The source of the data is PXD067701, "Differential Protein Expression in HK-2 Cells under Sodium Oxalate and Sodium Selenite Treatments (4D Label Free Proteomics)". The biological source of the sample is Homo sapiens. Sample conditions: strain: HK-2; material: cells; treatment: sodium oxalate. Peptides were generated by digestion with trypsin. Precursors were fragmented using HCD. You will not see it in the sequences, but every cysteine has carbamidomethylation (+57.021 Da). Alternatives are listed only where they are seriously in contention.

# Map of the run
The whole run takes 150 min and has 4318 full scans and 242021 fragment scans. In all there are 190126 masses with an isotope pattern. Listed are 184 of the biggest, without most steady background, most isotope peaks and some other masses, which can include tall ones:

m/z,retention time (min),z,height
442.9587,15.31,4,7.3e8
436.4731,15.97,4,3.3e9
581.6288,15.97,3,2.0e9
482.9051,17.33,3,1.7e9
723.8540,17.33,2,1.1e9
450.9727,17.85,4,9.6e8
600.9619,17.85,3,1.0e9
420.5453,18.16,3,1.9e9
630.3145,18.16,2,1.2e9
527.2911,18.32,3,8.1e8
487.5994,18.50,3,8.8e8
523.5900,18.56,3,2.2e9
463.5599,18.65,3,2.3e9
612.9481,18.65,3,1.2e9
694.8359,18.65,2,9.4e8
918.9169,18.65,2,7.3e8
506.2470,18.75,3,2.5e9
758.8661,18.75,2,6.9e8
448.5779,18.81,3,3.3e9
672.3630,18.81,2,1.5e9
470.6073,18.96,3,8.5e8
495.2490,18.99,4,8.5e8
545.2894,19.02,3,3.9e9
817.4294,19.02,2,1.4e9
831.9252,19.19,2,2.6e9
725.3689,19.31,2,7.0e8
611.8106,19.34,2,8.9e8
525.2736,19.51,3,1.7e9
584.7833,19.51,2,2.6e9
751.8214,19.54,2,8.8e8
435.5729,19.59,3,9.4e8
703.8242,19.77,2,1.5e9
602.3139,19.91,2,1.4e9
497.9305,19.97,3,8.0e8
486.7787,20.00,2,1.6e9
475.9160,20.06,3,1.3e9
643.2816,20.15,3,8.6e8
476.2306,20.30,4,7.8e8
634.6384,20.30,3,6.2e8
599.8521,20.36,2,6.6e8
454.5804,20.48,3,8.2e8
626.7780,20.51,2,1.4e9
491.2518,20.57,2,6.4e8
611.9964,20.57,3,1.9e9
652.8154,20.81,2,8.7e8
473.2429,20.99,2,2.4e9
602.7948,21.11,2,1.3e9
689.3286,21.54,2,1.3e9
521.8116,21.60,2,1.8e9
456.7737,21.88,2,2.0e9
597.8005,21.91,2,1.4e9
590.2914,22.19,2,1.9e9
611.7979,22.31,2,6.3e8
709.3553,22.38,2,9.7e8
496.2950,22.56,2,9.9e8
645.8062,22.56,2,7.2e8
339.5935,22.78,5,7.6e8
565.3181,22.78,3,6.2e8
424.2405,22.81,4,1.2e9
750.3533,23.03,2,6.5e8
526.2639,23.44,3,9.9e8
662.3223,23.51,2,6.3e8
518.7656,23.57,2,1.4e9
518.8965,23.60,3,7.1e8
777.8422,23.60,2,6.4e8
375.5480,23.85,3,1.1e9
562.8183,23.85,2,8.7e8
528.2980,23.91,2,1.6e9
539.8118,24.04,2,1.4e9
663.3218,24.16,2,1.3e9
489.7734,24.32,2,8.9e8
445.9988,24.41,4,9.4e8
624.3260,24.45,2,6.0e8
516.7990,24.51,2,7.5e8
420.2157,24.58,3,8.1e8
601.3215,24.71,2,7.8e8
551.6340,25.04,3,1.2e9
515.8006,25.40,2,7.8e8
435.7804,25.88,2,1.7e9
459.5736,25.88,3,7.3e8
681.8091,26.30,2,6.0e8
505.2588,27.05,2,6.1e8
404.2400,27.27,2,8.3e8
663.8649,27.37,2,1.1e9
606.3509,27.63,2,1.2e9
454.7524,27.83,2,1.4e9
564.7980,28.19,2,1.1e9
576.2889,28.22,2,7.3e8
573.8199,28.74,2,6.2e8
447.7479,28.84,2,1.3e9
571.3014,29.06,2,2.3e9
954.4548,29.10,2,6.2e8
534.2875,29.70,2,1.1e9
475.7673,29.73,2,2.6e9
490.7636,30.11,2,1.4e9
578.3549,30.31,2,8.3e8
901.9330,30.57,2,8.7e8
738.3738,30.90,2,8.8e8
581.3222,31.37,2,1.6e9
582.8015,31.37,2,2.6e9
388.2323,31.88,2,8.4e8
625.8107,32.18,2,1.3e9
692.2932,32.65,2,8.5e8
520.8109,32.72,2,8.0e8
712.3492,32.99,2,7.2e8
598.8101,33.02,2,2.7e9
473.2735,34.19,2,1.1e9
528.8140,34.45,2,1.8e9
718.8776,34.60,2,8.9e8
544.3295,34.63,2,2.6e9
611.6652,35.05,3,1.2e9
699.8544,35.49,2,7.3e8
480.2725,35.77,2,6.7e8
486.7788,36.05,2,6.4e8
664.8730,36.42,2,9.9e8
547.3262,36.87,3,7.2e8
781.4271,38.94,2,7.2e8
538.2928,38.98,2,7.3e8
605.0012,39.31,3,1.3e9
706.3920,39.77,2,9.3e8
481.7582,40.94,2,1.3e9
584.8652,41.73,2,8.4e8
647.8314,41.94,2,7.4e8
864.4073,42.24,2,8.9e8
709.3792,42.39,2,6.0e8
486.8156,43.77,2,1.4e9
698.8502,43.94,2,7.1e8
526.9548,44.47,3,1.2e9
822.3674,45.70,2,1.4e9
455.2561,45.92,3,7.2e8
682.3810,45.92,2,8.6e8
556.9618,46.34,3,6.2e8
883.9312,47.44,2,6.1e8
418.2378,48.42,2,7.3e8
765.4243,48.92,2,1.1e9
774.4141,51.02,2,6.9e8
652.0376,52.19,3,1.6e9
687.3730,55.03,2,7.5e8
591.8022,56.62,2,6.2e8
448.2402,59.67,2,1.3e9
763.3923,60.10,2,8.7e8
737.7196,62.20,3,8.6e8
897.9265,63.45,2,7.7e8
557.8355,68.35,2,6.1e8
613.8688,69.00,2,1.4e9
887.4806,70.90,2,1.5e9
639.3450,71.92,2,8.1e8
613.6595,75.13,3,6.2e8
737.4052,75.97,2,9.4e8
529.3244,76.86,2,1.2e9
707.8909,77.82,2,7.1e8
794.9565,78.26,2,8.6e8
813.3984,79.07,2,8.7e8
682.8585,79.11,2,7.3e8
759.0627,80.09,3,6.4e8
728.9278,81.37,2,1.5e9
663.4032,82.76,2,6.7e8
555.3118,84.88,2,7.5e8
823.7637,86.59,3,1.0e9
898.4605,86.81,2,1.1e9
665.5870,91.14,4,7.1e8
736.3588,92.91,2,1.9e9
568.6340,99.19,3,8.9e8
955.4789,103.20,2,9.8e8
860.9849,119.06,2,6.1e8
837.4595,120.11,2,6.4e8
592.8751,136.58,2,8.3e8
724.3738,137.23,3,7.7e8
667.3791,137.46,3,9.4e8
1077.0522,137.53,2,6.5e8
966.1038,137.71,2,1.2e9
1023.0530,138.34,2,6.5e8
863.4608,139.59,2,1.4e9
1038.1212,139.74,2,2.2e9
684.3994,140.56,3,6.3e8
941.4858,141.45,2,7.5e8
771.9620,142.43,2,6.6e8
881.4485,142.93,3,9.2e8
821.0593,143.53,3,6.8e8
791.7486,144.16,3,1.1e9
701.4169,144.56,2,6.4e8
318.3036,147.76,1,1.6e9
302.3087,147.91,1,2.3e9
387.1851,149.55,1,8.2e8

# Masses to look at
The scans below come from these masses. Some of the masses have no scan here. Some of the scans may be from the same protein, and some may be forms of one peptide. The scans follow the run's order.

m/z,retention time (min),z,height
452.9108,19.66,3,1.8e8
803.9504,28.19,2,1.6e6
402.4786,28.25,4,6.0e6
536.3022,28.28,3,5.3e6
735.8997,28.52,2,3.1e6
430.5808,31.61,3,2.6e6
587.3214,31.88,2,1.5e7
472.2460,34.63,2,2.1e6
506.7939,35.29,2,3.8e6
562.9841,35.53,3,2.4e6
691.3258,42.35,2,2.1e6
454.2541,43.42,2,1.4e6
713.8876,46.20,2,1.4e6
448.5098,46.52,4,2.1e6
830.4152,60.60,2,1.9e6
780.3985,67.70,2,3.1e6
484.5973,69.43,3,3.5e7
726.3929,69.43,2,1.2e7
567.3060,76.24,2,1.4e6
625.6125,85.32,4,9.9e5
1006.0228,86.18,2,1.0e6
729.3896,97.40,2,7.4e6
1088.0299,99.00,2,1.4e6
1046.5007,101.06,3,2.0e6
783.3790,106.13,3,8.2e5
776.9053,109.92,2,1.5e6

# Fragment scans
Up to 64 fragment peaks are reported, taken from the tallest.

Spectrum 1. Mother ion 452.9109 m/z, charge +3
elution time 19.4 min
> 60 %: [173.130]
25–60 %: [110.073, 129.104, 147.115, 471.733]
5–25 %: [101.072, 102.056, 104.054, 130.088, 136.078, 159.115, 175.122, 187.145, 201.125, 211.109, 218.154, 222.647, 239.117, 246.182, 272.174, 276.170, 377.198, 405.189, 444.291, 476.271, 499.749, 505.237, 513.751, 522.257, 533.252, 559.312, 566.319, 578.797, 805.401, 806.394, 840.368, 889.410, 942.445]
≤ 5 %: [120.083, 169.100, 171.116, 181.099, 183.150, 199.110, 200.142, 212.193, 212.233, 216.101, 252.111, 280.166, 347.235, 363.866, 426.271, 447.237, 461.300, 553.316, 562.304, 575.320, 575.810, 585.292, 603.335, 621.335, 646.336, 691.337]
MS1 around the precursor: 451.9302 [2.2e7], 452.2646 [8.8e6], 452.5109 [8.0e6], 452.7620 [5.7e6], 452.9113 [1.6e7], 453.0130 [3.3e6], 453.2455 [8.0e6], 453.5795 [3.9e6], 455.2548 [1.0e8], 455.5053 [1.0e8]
Interpretation: SLLTHNENMVAK (99%)
Identified fragments:
- 102.056: E immonium
- 104.054: M immonium
- 110.073: H immonium
- 129.104: y1-H2O
- 130.088: y1-NH3
- 147.115: y1
- 159.115: y3 2+
- 171.116: int(VA)
- 173.130: a2
- 200.142: y2-H2O
- 201.125: b2
- 218.154: y2
- 239.117: int(TH)
- 252.111: int(HN)
- 447.237: prec-NH3 3+
- 471.733: y8 2+
- 513.751: y9-NH3 2+
- 522.257: y9 2+
- 562.304: y5
- 578.797: y10 2+
- 805.401: y7
- 942.445: y8

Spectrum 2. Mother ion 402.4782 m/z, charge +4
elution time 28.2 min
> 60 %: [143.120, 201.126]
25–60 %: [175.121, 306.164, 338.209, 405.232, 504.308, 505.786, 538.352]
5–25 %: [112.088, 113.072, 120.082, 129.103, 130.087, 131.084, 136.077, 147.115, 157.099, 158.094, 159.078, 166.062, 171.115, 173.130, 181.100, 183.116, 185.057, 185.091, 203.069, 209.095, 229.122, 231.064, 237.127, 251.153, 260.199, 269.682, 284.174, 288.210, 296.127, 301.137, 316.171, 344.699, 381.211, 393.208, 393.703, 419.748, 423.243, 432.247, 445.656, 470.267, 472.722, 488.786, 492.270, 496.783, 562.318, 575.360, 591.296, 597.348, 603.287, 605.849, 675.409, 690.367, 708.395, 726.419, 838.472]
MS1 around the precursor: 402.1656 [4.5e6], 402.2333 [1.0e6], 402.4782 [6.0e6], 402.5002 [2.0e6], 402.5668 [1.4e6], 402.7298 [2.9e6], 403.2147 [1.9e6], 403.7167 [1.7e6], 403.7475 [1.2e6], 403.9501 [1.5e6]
Interpretation: GIEPSLATYHHIIR (99%)
Identified fragments:
- 112.088: R-NH3 immonium
- 136.077: Y immonium
- 143.120: a2
- 158.094: y1-NH3
- 171.115: b2
- 175.121: y1
- 269.682: y4 2+
- 288.210: y2
- 338.209: y5 2+
- 419.748: y6 2+
- 470.267: y7 2+
- 496.783: y8-H2O 2+
- 505.786: y8 2+
- 538.352: y4
- 605.849: y10 2+
- 675.409: y5
- 838.472: y6

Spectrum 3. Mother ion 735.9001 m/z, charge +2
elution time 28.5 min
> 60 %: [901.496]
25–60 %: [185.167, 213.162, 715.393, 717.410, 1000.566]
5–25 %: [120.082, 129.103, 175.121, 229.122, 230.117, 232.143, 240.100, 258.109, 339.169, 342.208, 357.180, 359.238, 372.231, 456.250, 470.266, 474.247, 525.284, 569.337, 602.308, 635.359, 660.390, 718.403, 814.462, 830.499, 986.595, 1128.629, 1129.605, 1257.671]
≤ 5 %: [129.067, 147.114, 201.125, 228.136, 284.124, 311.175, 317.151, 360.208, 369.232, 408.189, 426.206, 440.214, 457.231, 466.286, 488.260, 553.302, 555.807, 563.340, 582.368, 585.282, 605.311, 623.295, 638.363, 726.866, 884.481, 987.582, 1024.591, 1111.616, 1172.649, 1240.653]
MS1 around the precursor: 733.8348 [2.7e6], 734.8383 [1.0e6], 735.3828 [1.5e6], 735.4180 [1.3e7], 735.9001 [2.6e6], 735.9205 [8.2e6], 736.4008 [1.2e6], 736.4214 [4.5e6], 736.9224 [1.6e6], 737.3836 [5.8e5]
Interpretation: GGSPGEGVLGPPPPPR (90%)
Identified fragments:
- 175.121: y1
- 369.232: y3
- 466.286: y4
- 563.340: y5
- 623.295: b8-H2O
- 635.359: y13 2+
- 660.390: y6
- 717.410: y7
- 830.499: y8
- 986.595: y10
- 1172.649: y12

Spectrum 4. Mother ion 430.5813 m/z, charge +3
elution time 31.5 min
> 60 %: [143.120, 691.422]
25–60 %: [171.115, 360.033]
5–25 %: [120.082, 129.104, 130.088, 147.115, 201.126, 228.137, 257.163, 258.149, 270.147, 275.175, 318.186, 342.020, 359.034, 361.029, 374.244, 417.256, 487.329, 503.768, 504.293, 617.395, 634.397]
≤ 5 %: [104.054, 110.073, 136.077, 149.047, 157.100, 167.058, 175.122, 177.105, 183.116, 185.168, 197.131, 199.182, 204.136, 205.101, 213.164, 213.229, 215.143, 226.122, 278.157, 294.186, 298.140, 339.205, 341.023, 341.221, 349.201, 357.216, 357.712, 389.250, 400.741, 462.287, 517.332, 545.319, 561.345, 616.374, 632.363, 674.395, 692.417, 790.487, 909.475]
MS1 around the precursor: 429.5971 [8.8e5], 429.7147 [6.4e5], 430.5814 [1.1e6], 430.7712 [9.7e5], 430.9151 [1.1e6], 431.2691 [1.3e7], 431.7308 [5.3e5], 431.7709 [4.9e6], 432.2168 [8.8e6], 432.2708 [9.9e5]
Interpretation: GIIPEEYVLTR (65%)
Identified fragments:
- 136.077: Y immonium
- 143.120: a2
- 171.115: b2
- 175.122: y1
- 389.250: y3
- 503.768: y8 2+
- 909.475: y7

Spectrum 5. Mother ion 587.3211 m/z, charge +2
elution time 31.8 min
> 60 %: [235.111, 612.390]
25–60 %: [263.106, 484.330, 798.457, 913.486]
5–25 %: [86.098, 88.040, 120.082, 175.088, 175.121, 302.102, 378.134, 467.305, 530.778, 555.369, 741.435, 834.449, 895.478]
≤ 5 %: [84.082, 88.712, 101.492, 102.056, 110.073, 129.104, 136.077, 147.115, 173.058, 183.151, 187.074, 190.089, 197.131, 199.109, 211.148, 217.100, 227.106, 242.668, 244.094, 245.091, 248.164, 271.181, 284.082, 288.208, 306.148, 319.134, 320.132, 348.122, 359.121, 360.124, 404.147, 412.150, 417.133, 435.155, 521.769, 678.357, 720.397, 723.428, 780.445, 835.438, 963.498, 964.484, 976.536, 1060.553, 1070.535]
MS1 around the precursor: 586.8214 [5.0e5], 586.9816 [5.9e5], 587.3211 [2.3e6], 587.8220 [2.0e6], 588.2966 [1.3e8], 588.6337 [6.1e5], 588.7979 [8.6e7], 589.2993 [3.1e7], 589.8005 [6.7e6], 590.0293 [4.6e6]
Interpretation: LPEGVAMEVTK (70%)
Identified fragments:
- 84.082: K-NH3 immonium
- 86.098: L/I immonium
- 102.056: E immonium
- 129.104: y1-H2O
- 147.115: y1
- 183.151: a2
- 211.148: b2
- 248.164: y2
- 521.769: y10-H2O 2+
- 530.778: y10 2+
- 678.357: y6
- 834.449: y8
- 963.498: y9
- 1060.553: y10

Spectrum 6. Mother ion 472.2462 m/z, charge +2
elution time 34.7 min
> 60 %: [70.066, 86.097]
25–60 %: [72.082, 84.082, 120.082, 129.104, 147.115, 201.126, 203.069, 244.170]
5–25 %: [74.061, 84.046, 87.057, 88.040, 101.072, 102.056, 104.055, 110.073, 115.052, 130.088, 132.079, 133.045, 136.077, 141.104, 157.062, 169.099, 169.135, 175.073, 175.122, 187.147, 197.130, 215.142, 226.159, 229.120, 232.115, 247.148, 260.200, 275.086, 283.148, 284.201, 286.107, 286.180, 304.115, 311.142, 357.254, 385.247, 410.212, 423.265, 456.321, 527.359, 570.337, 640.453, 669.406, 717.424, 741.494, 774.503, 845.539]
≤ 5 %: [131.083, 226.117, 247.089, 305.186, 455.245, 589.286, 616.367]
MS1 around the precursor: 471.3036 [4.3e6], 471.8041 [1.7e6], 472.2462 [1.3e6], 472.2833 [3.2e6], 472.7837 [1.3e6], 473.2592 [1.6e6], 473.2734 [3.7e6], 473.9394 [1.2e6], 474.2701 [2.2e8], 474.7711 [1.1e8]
Interpretation: GGCVFYLK (99%)
Identified fragments:
- 72.082: V immonium
- 84.082: K-NH3 immonium
- 86.097: L/I immonium
- 87.057: a2
- 115.052: b2
- 120.082: F immonium
- 129.104: y1-H2O
- 130.088: y1-NH3
- 133.045: C(cam) immonium
- 136.077: Y immonium
- 147.115: y1
- 247.089: a3
- 260.200: y2
- 275.086: b3
- 410.212: int(VFY)
- 423.265: y3
- 570.337: y4
- 669.406: y5

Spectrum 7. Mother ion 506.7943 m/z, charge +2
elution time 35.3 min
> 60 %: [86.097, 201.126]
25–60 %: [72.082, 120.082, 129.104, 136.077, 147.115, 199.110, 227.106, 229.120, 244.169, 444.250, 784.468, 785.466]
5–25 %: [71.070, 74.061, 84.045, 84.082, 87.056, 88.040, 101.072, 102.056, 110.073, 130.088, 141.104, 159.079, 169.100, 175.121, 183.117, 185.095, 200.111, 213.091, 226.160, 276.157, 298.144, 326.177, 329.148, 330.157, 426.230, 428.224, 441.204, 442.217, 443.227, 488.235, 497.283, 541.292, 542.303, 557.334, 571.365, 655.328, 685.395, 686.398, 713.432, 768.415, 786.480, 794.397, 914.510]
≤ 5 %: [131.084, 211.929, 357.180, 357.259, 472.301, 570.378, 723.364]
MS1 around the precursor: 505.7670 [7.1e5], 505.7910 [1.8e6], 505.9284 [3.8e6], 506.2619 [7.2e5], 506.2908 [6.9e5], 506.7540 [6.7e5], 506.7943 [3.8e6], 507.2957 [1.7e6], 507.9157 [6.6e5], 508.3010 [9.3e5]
Interpretation: DIAGVIPAEK (99%)
Identified fragments:
- 72.082: V immonium
- 84.045: E-H2O immonium
- 84.082: K-NH3 immonium
- 86.097: L/I immonium
- 88.040: a1
- 102.056: E immonium
- 129.104: y1-H2O
- 130.088: y1-NH3
- 147.115: y1
- 201.126: a2
- 229.120: b2
- 276.157: y2
- 298.144: int(PAE)
- 357.180: b4
- 444.250: y4
- 557.334: y5
- 713.432: y7
- 784.468: y8

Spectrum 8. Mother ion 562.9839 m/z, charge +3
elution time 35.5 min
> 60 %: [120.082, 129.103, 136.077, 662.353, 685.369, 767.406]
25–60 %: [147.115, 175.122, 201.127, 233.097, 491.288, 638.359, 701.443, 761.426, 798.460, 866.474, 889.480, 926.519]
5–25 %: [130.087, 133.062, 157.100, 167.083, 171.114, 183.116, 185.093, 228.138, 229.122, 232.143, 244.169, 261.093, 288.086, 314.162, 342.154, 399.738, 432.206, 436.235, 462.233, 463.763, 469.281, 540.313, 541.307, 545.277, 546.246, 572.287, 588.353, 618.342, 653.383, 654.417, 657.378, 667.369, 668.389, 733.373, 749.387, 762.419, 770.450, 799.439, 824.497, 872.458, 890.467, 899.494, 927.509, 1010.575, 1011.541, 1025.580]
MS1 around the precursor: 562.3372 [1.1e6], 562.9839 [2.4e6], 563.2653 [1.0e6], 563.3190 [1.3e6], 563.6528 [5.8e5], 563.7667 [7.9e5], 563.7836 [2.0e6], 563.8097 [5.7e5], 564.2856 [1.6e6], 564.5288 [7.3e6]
Interpretation: RPSSGSLIQVVTTEGR (99%)
Identified fragments:
- 175.122: y1
- 232.143: y2
- 399.738: b8 2+
- 436.235: y8-H2O 2+
- 462.233: y4
- 463.763: b9 2+
- 545.277: y5-H2O
- 572.287: b6
- 657.378: a7
- 662.353: y6
- 667.369: b7-H2O
- 685.369: b7
- 761.426: y7
- 798.460: b8
- 872.458: y8-NH3
- 889.480: y8
- 926.519: b9
- 1025.580: b10

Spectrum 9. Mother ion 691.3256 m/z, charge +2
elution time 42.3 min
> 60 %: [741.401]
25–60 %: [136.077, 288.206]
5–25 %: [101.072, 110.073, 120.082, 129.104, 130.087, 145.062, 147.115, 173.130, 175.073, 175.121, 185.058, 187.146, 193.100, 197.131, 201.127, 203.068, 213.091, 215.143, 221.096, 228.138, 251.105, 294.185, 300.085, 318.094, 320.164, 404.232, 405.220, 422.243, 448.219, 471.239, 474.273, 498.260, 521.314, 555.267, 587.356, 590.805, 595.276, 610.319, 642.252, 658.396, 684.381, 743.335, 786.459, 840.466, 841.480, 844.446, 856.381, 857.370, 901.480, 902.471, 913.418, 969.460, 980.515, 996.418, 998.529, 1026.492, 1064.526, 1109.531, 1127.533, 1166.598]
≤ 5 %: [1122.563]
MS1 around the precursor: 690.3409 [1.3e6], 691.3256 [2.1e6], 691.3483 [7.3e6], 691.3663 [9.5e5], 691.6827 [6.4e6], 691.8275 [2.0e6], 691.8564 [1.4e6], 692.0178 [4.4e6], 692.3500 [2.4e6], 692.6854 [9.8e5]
Interpretation: DSDYDQALADIR (99%)
Identified fragments:
- 101.072: Q immonium
- 136.077: Y immonium
- 175.073: a2
- 175.121: y1
- 185.058: b2-H2O
- 203.068: b2
- 288.206: y2
- 300.085: b3-H2O
- 318.094: b3
- 474.273: y4
- 587.356: y5
- 658.396: y6
- 786.459: y7
- 901.480: y8

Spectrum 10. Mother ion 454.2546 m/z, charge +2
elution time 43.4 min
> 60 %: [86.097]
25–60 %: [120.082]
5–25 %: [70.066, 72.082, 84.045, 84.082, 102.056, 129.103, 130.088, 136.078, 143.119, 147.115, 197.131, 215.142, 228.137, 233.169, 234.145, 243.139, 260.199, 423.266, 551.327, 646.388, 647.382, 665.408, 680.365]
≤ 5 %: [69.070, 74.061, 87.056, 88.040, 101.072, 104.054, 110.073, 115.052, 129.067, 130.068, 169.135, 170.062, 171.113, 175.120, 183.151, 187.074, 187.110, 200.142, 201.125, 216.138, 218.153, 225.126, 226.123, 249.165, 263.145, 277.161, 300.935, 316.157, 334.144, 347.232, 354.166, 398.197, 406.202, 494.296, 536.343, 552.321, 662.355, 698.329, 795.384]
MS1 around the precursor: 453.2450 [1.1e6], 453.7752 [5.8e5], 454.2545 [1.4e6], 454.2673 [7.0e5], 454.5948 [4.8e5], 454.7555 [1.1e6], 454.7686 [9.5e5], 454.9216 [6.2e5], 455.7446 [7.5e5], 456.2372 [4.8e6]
Interpretation: GGLEGFLSK (99%)
Identified fragments:
- 84.045: E-H2O immonium
- 84.082: K-NH3 immonium
- 86.097: L/I immonium
- 87.056: a2
- 102.056: E immonium
- 115.052: b2
- 120.082: F immonium
- 129.103: y1-H2O
- 130.088: y1-NH3
- 143.119: int(GL-CO)
- 147.115: y1
- 171.113: int(GL)
- 187.074: int(EG)
- 200.142: a3
- 201.125: int(LS)
- 215.142: int(LE-CO)
- 216.138: y2-H2O
- 225.126: int(LE-H2O)
- 228.137: b3
- 234.145: y2
- 243.139: int(LE)
- 334.144: int(EGF)
- 347.232: y3
- 494.296: y4
- 551.327: y5
- 662.355: y6-H2O
- 680.365: y6

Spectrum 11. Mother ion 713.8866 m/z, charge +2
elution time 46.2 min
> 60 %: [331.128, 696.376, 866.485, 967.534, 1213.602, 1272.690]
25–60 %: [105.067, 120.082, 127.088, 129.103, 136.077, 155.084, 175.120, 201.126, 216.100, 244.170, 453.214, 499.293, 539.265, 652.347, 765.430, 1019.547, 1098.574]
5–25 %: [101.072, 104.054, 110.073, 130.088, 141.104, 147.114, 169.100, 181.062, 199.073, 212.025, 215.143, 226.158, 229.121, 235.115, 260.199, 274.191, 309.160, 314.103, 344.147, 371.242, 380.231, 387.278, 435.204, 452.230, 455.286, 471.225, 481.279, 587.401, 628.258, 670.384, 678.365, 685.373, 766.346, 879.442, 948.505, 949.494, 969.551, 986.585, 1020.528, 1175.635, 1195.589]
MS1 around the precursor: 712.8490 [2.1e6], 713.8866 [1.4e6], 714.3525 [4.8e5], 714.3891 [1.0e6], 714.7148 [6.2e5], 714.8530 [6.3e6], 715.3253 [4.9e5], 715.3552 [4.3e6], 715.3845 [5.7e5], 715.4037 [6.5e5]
Interpretation: GPPGVASACQLLTR (99%)
Identified fragments:
- 101.072: Q immonium
- 127.088: a2
- 155.084: b2
- 175.120: y1
- 309.160: b4
- 371.242: y3-H2O
- 685.373: y13 2+
- 948.505: y8
- 1019.547: y9
- 1175.635: y11
- 1272.690: y12

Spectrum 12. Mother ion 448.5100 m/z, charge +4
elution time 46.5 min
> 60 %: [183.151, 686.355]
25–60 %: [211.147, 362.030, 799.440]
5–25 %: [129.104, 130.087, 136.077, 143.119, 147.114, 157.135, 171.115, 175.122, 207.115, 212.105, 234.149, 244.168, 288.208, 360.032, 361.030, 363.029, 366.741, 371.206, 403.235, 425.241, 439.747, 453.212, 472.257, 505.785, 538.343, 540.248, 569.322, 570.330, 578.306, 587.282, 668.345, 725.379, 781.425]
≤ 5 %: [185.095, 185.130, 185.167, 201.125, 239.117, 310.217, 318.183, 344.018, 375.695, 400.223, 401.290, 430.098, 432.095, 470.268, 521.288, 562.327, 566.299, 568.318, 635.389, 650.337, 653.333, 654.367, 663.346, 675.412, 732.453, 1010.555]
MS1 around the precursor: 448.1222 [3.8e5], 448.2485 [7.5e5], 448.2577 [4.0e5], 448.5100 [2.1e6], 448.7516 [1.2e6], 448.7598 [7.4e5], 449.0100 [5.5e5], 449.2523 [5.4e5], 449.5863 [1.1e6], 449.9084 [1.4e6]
Compared with scan 2, this peptide measures about 184.13 Da heavier. Shared peaks include that scan's y1, y2, y4, y5, y7 2+ and y8 2+.
Interpretation: AIGIEPSLATYHHIIR (90%)
Identified fragments:
- 136.077: Y immonium
- 157.135: a2
- 175.122: y1
- 185.130: b2
- 288.208: y2
- 401.290: y3
- 470.268: y7 2+
- 505.785: y8 2+
- 538.343: y4
- 562.327: y9 2+
- 654.367: y11 2+
- 675.412: y5
- 1010.555: y8

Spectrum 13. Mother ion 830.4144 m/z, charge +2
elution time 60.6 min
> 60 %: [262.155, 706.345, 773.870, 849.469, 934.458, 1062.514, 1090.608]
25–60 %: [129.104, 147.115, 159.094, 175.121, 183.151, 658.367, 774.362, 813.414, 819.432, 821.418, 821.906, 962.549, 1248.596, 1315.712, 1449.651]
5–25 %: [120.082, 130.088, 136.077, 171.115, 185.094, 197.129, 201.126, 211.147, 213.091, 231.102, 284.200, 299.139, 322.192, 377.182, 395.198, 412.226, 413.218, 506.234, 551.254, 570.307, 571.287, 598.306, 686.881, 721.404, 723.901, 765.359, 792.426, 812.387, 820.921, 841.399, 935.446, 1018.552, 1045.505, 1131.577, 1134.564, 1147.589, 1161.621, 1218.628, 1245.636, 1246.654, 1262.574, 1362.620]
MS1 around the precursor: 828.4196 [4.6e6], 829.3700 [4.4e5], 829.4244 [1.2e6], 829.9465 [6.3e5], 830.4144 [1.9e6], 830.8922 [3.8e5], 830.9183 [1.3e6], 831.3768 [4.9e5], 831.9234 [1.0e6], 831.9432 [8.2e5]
Interpretation: LPSNWQDISLEDSR (99%)
Identified fragments:
- 159.094: W immonium
- 175.121: y1
- 183.151: a2
- 211.147: b2
- 262.155: y2
- 299.139: int(PSN)
- 377.182: y3
- 395.198: b4-NH3
- 412.226: b4
- 506.234: y4
- 570.307: a5
- 598.306: b5
- 706.345: y6
- 765.359: y13-NH3 2+
- 773.870: y13 2+
- 819.432: y7
- 821.418: prec-H2O 2+
- 821.906: prec-NH3 2+
- 841.399: b7
- 934.458: y8
- 1045.505: y9-NH3
- 1062.514: y9
- 1248.596: y10

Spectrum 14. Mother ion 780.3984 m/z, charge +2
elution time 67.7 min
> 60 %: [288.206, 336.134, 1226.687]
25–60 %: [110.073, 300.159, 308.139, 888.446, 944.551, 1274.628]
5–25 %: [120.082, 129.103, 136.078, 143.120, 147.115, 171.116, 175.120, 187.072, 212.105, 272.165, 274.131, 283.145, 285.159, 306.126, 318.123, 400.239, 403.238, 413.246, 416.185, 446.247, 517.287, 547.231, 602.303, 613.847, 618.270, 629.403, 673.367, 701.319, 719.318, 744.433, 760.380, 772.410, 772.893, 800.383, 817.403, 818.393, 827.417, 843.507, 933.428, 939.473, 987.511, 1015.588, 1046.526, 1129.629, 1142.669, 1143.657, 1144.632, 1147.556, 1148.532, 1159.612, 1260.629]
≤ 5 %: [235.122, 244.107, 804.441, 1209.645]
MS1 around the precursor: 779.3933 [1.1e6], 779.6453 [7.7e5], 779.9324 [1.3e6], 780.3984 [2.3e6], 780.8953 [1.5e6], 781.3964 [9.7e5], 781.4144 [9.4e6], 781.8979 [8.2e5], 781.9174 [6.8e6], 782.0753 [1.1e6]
Interpretation: DAILCVAGGWAGGNAK (90%)
Identified fragments:
- 129.103: y1-H2O
- 147.115: y1
- 187.072: b2
- 272.165: a3
- 300.159: b3
- 413.246: b4
- 446.247: y5
- 517.287: y6
- 760.380: y8
- 800.383: y9-NH3
- 817.403: y9
- 888.446: y10
- 987.511: y11
- 1147.556: y12
- 1260.629: y13

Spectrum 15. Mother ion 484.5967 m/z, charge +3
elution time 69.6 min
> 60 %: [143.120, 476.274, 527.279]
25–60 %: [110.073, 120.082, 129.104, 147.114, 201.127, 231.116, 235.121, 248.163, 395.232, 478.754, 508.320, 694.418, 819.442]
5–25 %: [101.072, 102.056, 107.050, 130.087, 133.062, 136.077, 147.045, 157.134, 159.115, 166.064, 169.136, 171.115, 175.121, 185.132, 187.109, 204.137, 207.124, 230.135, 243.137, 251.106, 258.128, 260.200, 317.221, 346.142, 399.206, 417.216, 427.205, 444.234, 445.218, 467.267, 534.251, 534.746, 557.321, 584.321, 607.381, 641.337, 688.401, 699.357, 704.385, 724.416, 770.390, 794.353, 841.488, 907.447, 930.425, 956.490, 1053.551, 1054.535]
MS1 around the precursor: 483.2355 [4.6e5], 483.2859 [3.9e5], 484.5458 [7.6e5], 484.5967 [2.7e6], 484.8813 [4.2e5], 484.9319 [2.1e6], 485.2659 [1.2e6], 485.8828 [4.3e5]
Interpretation: AVDIPHMDIEALK (99%)
Identified fragments:
- 102.056: E immonium
- 110.073: H immonium
- 129.104: y1-H2O
- 130.087: y1-NH3
- 143.120: a2
- 147.114: y1
- 171.115: b2
- 260.200: y2
- 478.754: y8 2+
- 527.279: y9 2+
- 641.337: y11 2+
- 688.401: y6
- 819.442: y7
- 956.490: y8
- 1053.551: y9

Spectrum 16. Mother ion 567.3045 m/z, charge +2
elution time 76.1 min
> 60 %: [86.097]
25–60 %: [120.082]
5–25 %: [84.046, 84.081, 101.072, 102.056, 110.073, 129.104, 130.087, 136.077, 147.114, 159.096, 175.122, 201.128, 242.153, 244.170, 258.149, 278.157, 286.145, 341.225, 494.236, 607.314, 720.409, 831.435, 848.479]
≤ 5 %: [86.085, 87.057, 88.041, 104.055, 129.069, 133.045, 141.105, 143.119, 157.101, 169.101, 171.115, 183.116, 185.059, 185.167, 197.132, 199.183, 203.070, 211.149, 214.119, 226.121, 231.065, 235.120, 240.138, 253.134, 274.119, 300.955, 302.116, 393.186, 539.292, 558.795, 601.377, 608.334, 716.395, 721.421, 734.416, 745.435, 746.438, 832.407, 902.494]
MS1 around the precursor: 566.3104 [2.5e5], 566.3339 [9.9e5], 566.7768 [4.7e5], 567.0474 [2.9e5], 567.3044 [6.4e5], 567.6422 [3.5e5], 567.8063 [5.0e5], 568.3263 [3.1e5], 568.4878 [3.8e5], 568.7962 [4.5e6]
Interpretation: DGLQLLTDMK (99%)
Identified fragments:
- 84.046: Q-NH3 immonium
- 84.081: K-NH3 immonium
- 86.097: L/I immonium
- 88.041: a1
- 101.072: Q immonium
- 104.055: M immonium
- 129.104: y1-H2O
- 130.087: y1-NH3
- 143.119: int(GL-CO)
- 147.114: y1
- 171.115: int(GL)
- 242.153: int(LQ)
- 258.149: a3
- 278.157: y2
- 286.145: b3
- 393.186: y3
- 494.236: y4
- 558.795: prec-NH3 2+
- 607.314: y5
- 720.409: y6
- 831.435: y7-NH3

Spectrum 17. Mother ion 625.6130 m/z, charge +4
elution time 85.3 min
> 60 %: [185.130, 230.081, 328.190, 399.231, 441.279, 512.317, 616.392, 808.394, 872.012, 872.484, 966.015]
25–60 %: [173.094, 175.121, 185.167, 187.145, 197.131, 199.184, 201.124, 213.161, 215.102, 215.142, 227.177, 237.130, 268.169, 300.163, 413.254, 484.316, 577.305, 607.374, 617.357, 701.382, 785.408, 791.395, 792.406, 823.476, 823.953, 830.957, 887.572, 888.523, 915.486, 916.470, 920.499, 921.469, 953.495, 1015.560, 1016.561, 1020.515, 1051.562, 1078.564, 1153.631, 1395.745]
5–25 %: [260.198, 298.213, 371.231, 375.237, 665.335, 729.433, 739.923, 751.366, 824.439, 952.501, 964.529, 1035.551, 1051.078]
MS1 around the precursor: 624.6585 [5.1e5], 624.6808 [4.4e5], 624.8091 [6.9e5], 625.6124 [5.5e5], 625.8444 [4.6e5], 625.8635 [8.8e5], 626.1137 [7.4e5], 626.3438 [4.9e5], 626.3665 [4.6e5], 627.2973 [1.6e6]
Interpretation: ALLTAVTSPHIEIHEGTILQTVR (99%)
Identified fragments:
- 175.121: y1
- 185.130: b2
- 298.213: b3
- 375.237: y3
- 617.357: b12 2+
- 915.486: y16 2+
- 966.015: y17 2+
- 1015.560: y18 2+
- 1016.561: y9
- 1051.078: y19 2+
- 1153.631: y10
- 1395.745: y12

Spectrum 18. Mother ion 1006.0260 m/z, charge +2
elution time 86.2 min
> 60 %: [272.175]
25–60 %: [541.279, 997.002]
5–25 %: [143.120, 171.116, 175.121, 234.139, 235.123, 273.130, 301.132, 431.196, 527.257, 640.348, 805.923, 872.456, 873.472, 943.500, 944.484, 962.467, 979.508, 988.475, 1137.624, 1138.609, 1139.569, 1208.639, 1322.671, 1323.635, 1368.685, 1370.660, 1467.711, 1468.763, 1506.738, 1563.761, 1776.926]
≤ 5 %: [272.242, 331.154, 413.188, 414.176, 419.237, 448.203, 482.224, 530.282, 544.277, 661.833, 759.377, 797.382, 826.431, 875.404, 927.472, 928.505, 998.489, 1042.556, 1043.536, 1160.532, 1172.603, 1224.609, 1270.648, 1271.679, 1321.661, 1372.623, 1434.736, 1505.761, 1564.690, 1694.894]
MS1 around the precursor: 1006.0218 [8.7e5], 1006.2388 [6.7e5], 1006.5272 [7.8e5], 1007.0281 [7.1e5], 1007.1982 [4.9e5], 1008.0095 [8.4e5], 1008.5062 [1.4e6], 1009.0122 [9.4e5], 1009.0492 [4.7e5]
Interpretation: ISASNAVCAPLTWVPGDPR (99%)
Identified fragments:
- 143.120: int(AV-CO)
- 171.116: int(AV)
- 175.121: y1
- 272.175: y2
- 527.257: b6-NH3
- 541.279: y5
- 544.277: b6
- 640.348: y6
- 826.431: y7
- 927.472: y8
- 997.002: prec-H2O 2+
- 1137.624: y10
- 1368.685: y12

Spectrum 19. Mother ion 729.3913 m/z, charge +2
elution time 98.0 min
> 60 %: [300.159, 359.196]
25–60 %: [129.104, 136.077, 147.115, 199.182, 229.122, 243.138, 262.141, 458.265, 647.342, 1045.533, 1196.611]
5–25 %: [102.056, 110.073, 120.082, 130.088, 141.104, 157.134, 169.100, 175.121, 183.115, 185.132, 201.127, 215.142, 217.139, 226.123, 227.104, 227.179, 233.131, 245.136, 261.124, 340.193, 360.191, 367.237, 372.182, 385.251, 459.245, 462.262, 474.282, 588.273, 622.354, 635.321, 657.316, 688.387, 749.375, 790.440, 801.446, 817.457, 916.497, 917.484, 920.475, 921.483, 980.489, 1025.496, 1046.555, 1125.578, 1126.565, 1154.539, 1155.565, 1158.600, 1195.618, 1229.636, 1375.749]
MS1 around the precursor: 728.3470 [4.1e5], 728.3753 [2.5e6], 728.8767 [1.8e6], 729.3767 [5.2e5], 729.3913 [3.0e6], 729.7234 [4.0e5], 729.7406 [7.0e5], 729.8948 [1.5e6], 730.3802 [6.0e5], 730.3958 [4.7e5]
Interpretation: LDAIEDLMVVPDK (99%)
Identified fragments:
- 102.056: E immonium
- 129.104: y1-H2O
- 130.088: y1-NH3
- 147.115: y1
- 201.127: a2
- 229.122: b2
- 262.141: y2
- 300.159: b3
- 359.196: y3
- 458.265: y4
- 657.316: b6
- 688.387: y6
- 801.446: y7
- 916.497: y8
- 1045.533: y9
- 1158.600: y10
- 1196.611: b11
- 1229.636: y11

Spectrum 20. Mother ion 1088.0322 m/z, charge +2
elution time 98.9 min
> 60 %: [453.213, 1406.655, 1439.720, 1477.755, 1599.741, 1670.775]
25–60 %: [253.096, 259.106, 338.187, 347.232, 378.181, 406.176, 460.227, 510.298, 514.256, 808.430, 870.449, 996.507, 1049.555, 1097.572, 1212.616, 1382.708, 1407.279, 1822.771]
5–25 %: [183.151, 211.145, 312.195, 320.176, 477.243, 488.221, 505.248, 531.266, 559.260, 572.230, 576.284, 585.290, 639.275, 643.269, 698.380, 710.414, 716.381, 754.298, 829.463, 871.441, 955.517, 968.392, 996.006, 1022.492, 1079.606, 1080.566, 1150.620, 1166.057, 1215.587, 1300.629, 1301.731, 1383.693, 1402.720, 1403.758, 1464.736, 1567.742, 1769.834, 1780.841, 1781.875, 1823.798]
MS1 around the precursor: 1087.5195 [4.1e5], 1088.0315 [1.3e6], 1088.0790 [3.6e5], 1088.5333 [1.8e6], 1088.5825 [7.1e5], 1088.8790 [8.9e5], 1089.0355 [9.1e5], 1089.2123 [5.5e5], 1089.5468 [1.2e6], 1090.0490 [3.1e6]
Interpretation: SGNFVACGGLDNICSIYSLK (99%)
Identified fragments:
- 259.106: b3
- 347.232: y3
- 378.181: a4
- 406.176: b4
- 488.221: b5-NH3
- 505.248: b5
- 510.298: y4
- 559.260: b6-NH3
- 576.284: b6
- 710.414: y6
- 870.449: y7
- 1080.566: y9-NH3
- 1097.572: y9
- 1212.616: y10
- 1382.708: y12
- 1439.720: y13
- 1599.741: y14

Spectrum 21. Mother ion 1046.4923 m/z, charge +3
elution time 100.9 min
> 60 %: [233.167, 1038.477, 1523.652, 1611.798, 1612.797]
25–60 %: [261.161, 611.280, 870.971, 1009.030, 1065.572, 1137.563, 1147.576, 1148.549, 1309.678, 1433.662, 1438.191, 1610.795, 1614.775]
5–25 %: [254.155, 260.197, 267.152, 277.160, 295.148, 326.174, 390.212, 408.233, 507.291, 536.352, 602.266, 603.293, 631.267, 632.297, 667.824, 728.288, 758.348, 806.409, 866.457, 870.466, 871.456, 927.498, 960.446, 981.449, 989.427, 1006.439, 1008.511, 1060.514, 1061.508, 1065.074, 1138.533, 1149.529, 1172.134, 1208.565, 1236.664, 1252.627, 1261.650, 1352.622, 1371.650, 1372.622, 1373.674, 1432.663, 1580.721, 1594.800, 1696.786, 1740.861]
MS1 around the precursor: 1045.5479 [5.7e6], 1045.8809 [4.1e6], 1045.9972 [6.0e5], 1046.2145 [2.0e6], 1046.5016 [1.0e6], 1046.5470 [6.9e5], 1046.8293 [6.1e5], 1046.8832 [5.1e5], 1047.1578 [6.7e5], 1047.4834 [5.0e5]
Interpretation: RPDHPDFDASTLYVPEDFLNSCTPGMR (60%)
Identified fragments:
- 603.293: b5
- 611.280: b11-H2O 2+
- 758.348: b13 2+
- 1352.622: b12
- 1523.652: y13
- 1614.775: b14

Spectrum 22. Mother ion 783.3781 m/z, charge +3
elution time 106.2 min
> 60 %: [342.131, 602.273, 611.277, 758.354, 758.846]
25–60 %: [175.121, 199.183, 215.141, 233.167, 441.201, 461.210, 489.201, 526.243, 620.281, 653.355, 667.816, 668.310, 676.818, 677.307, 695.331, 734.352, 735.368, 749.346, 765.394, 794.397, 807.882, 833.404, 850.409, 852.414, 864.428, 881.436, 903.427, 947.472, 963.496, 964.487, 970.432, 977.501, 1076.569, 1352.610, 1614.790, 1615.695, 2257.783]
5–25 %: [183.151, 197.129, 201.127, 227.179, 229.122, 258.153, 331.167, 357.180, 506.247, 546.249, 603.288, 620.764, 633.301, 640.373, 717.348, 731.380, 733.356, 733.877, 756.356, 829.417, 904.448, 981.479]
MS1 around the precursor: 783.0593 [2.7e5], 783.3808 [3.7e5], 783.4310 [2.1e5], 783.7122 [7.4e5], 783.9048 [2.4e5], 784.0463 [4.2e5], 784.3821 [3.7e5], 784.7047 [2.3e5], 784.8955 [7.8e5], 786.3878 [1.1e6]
Interpretation: RPDHPDFDASTLYVPEDFLN (85%)
Identified fragments:
- 229.122: y2-NH3
- 342.131: int(PED)
- 441.201: int(VPED)
- 489.201: int(PEDF)
- 506.247: b4
- 526.243: b9 2+
- 603.288: b5
- 611.277: b11-H2O 2+
- 620.281: b11 2+
- 667.816: b12-H2O 2+
- 668.310: b12-NH3 2+
- 676.818: b12 2+
- 749.346: b13-H2O 2+
- 758.354: b13 2+
- 807.882: b14 2+
- 833.404: y7
- 1352.610: b12

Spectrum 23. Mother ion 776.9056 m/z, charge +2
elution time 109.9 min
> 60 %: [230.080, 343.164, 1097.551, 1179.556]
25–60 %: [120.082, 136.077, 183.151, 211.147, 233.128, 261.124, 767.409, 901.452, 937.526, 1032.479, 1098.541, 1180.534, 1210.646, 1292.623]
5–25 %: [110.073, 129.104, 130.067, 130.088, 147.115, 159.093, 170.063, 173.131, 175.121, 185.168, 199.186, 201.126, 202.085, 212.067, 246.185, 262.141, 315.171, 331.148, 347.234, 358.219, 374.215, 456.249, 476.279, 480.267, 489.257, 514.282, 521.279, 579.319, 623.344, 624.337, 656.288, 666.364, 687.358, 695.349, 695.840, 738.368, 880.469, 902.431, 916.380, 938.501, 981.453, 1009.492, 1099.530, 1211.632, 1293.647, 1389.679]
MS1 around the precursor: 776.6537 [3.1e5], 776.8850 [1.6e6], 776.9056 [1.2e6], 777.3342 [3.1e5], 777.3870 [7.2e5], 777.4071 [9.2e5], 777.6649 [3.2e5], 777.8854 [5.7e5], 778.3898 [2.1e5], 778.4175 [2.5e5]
Interpretation: DNIICGITSVAFSR (99%)
Identified fragments:
- 120.082: F immonium
- 175.121: y1
- 202.085: a2
- 212.067: b2-H2O
- 230.080: b2
- 315.171: a3
- 331.148: int(ICG)
- 343.164: b3
- 456.249: b4
- 666.364: y6
- 767.409: y7
- 937.526: y9
- 1097.551: y10
- 1210.646: y11

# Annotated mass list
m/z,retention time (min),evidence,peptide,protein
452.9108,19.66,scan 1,SLLTHNENMVAK,RPL10A
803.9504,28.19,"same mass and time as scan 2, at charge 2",GIEPSLATYHHIIR,PTCD3
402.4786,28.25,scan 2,GIEPSLATYHHIIR,PTCD3
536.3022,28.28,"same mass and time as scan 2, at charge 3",GIEPSLATYHHIIR,PTCD3
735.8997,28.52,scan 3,GGSPGEGVLGPPPPPR,INTS5
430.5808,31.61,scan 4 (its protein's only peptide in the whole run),GIIPEEYVLTR (uncertain),"KCNJ11, if the peptide is right (rests on one peptide)"
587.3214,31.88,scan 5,LPEGVAMEVTK (uncertain),"MRPS10, if the peptide is right"
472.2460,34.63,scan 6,GGCVFYLK,MSH6
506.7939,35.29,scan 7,DIAGVIPAEK,RFC4
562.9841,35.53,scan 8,RPSSGSLIQVVTTEGR,QDPR
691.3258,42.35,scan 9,DSDYDQALADIR,MSH6
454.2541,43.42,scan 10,GGLEGFLSK,PTCD1
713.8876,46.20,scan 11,GPPGVASACQLLTR,INTS5
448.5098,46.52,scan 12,AIGIEPSLATYHHIIR,PTCD3
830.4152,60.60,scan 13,LPSNWQDISLEDSR,MRPL50
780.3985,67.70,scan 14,DAILCVAGGWAGGNAK,QDPR
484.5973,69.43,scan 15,AVDIPHMDIEALK,RPL10A
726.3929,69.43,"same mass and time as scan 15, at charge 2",AVDIPHMDIEALK,RPL10A
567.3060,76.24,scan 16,DGLQLLTDMK,PTCD1
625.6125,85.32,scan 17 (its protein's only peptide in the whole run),ALLTAVTSPHIEIHEGTILQTVR,ARFGEF2 (rests on one peptide)
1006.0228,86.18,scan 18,ISASNAVCAPLTWVPGDPR,MED4
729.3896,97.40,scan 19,LDAIEDLMVVPDK,MSH6
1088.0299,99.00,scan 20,SGNFVACGGLDNICSIYSLK,GNB2
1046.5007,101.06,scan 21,RPDHPDFDASTLYVPEDFLNSCTPGMR (uncertain),"MSH6, if the peptide is right"
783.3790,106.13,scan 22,RPDHPDFDASTLYVPEDFLN,MSH6
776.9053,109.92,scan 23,DNIICGITSVAFSR,GNB2

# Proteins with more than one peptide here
- Scans 1 and 15: 2 peptides of Large ribosomal subunit protein uL1 (RPL10A, P62906). These scans cover residues 79-91 and 136-147 of its 217 residues.
- Scans 2 and 12: 2 peptides of Small ribosomal subunit protein mS39 (PTCD3, Q96EY7). These scans cover residues 362-377 of its 689 residues.
- Scans 3 and 11: 2 peptides of Integrator complex subunit 5 (INTS5, Q6P9B9). These scans cover residues 454-469 and 663-676 of its 1019 residues.
- Scans 6, 9, 19 and 22: 4 peptides of DNA mismatch repair protein Msh6 (MSH6, P52701). These scans cover residues 385-404, 685-692, 792-804 and 934-945 of its 1360 residues. Scan 21 may belong here too.
- Scans 8 and 14: 2 peptides of Dihydropteridine reductase (QDPR, P09417). These scans cover residues 81-96 and 221-236 of its 244 residues.
- Scans 10 and 16: 2 peptides of Pentatricopeptide repeat-containing protein 1, mitochondrial (PTCD1, O75127). These scans cover residues 469-477 and 570-579 of its 700 residues.
- Scans 20 and 23: 2 peptides of Guanine nucleotide-binding protein G(I)/G(S)/G(T) subunit beta-2 (GNB2, P62879). These scans cover residues 108-127 and 267-280 of its 340 residues.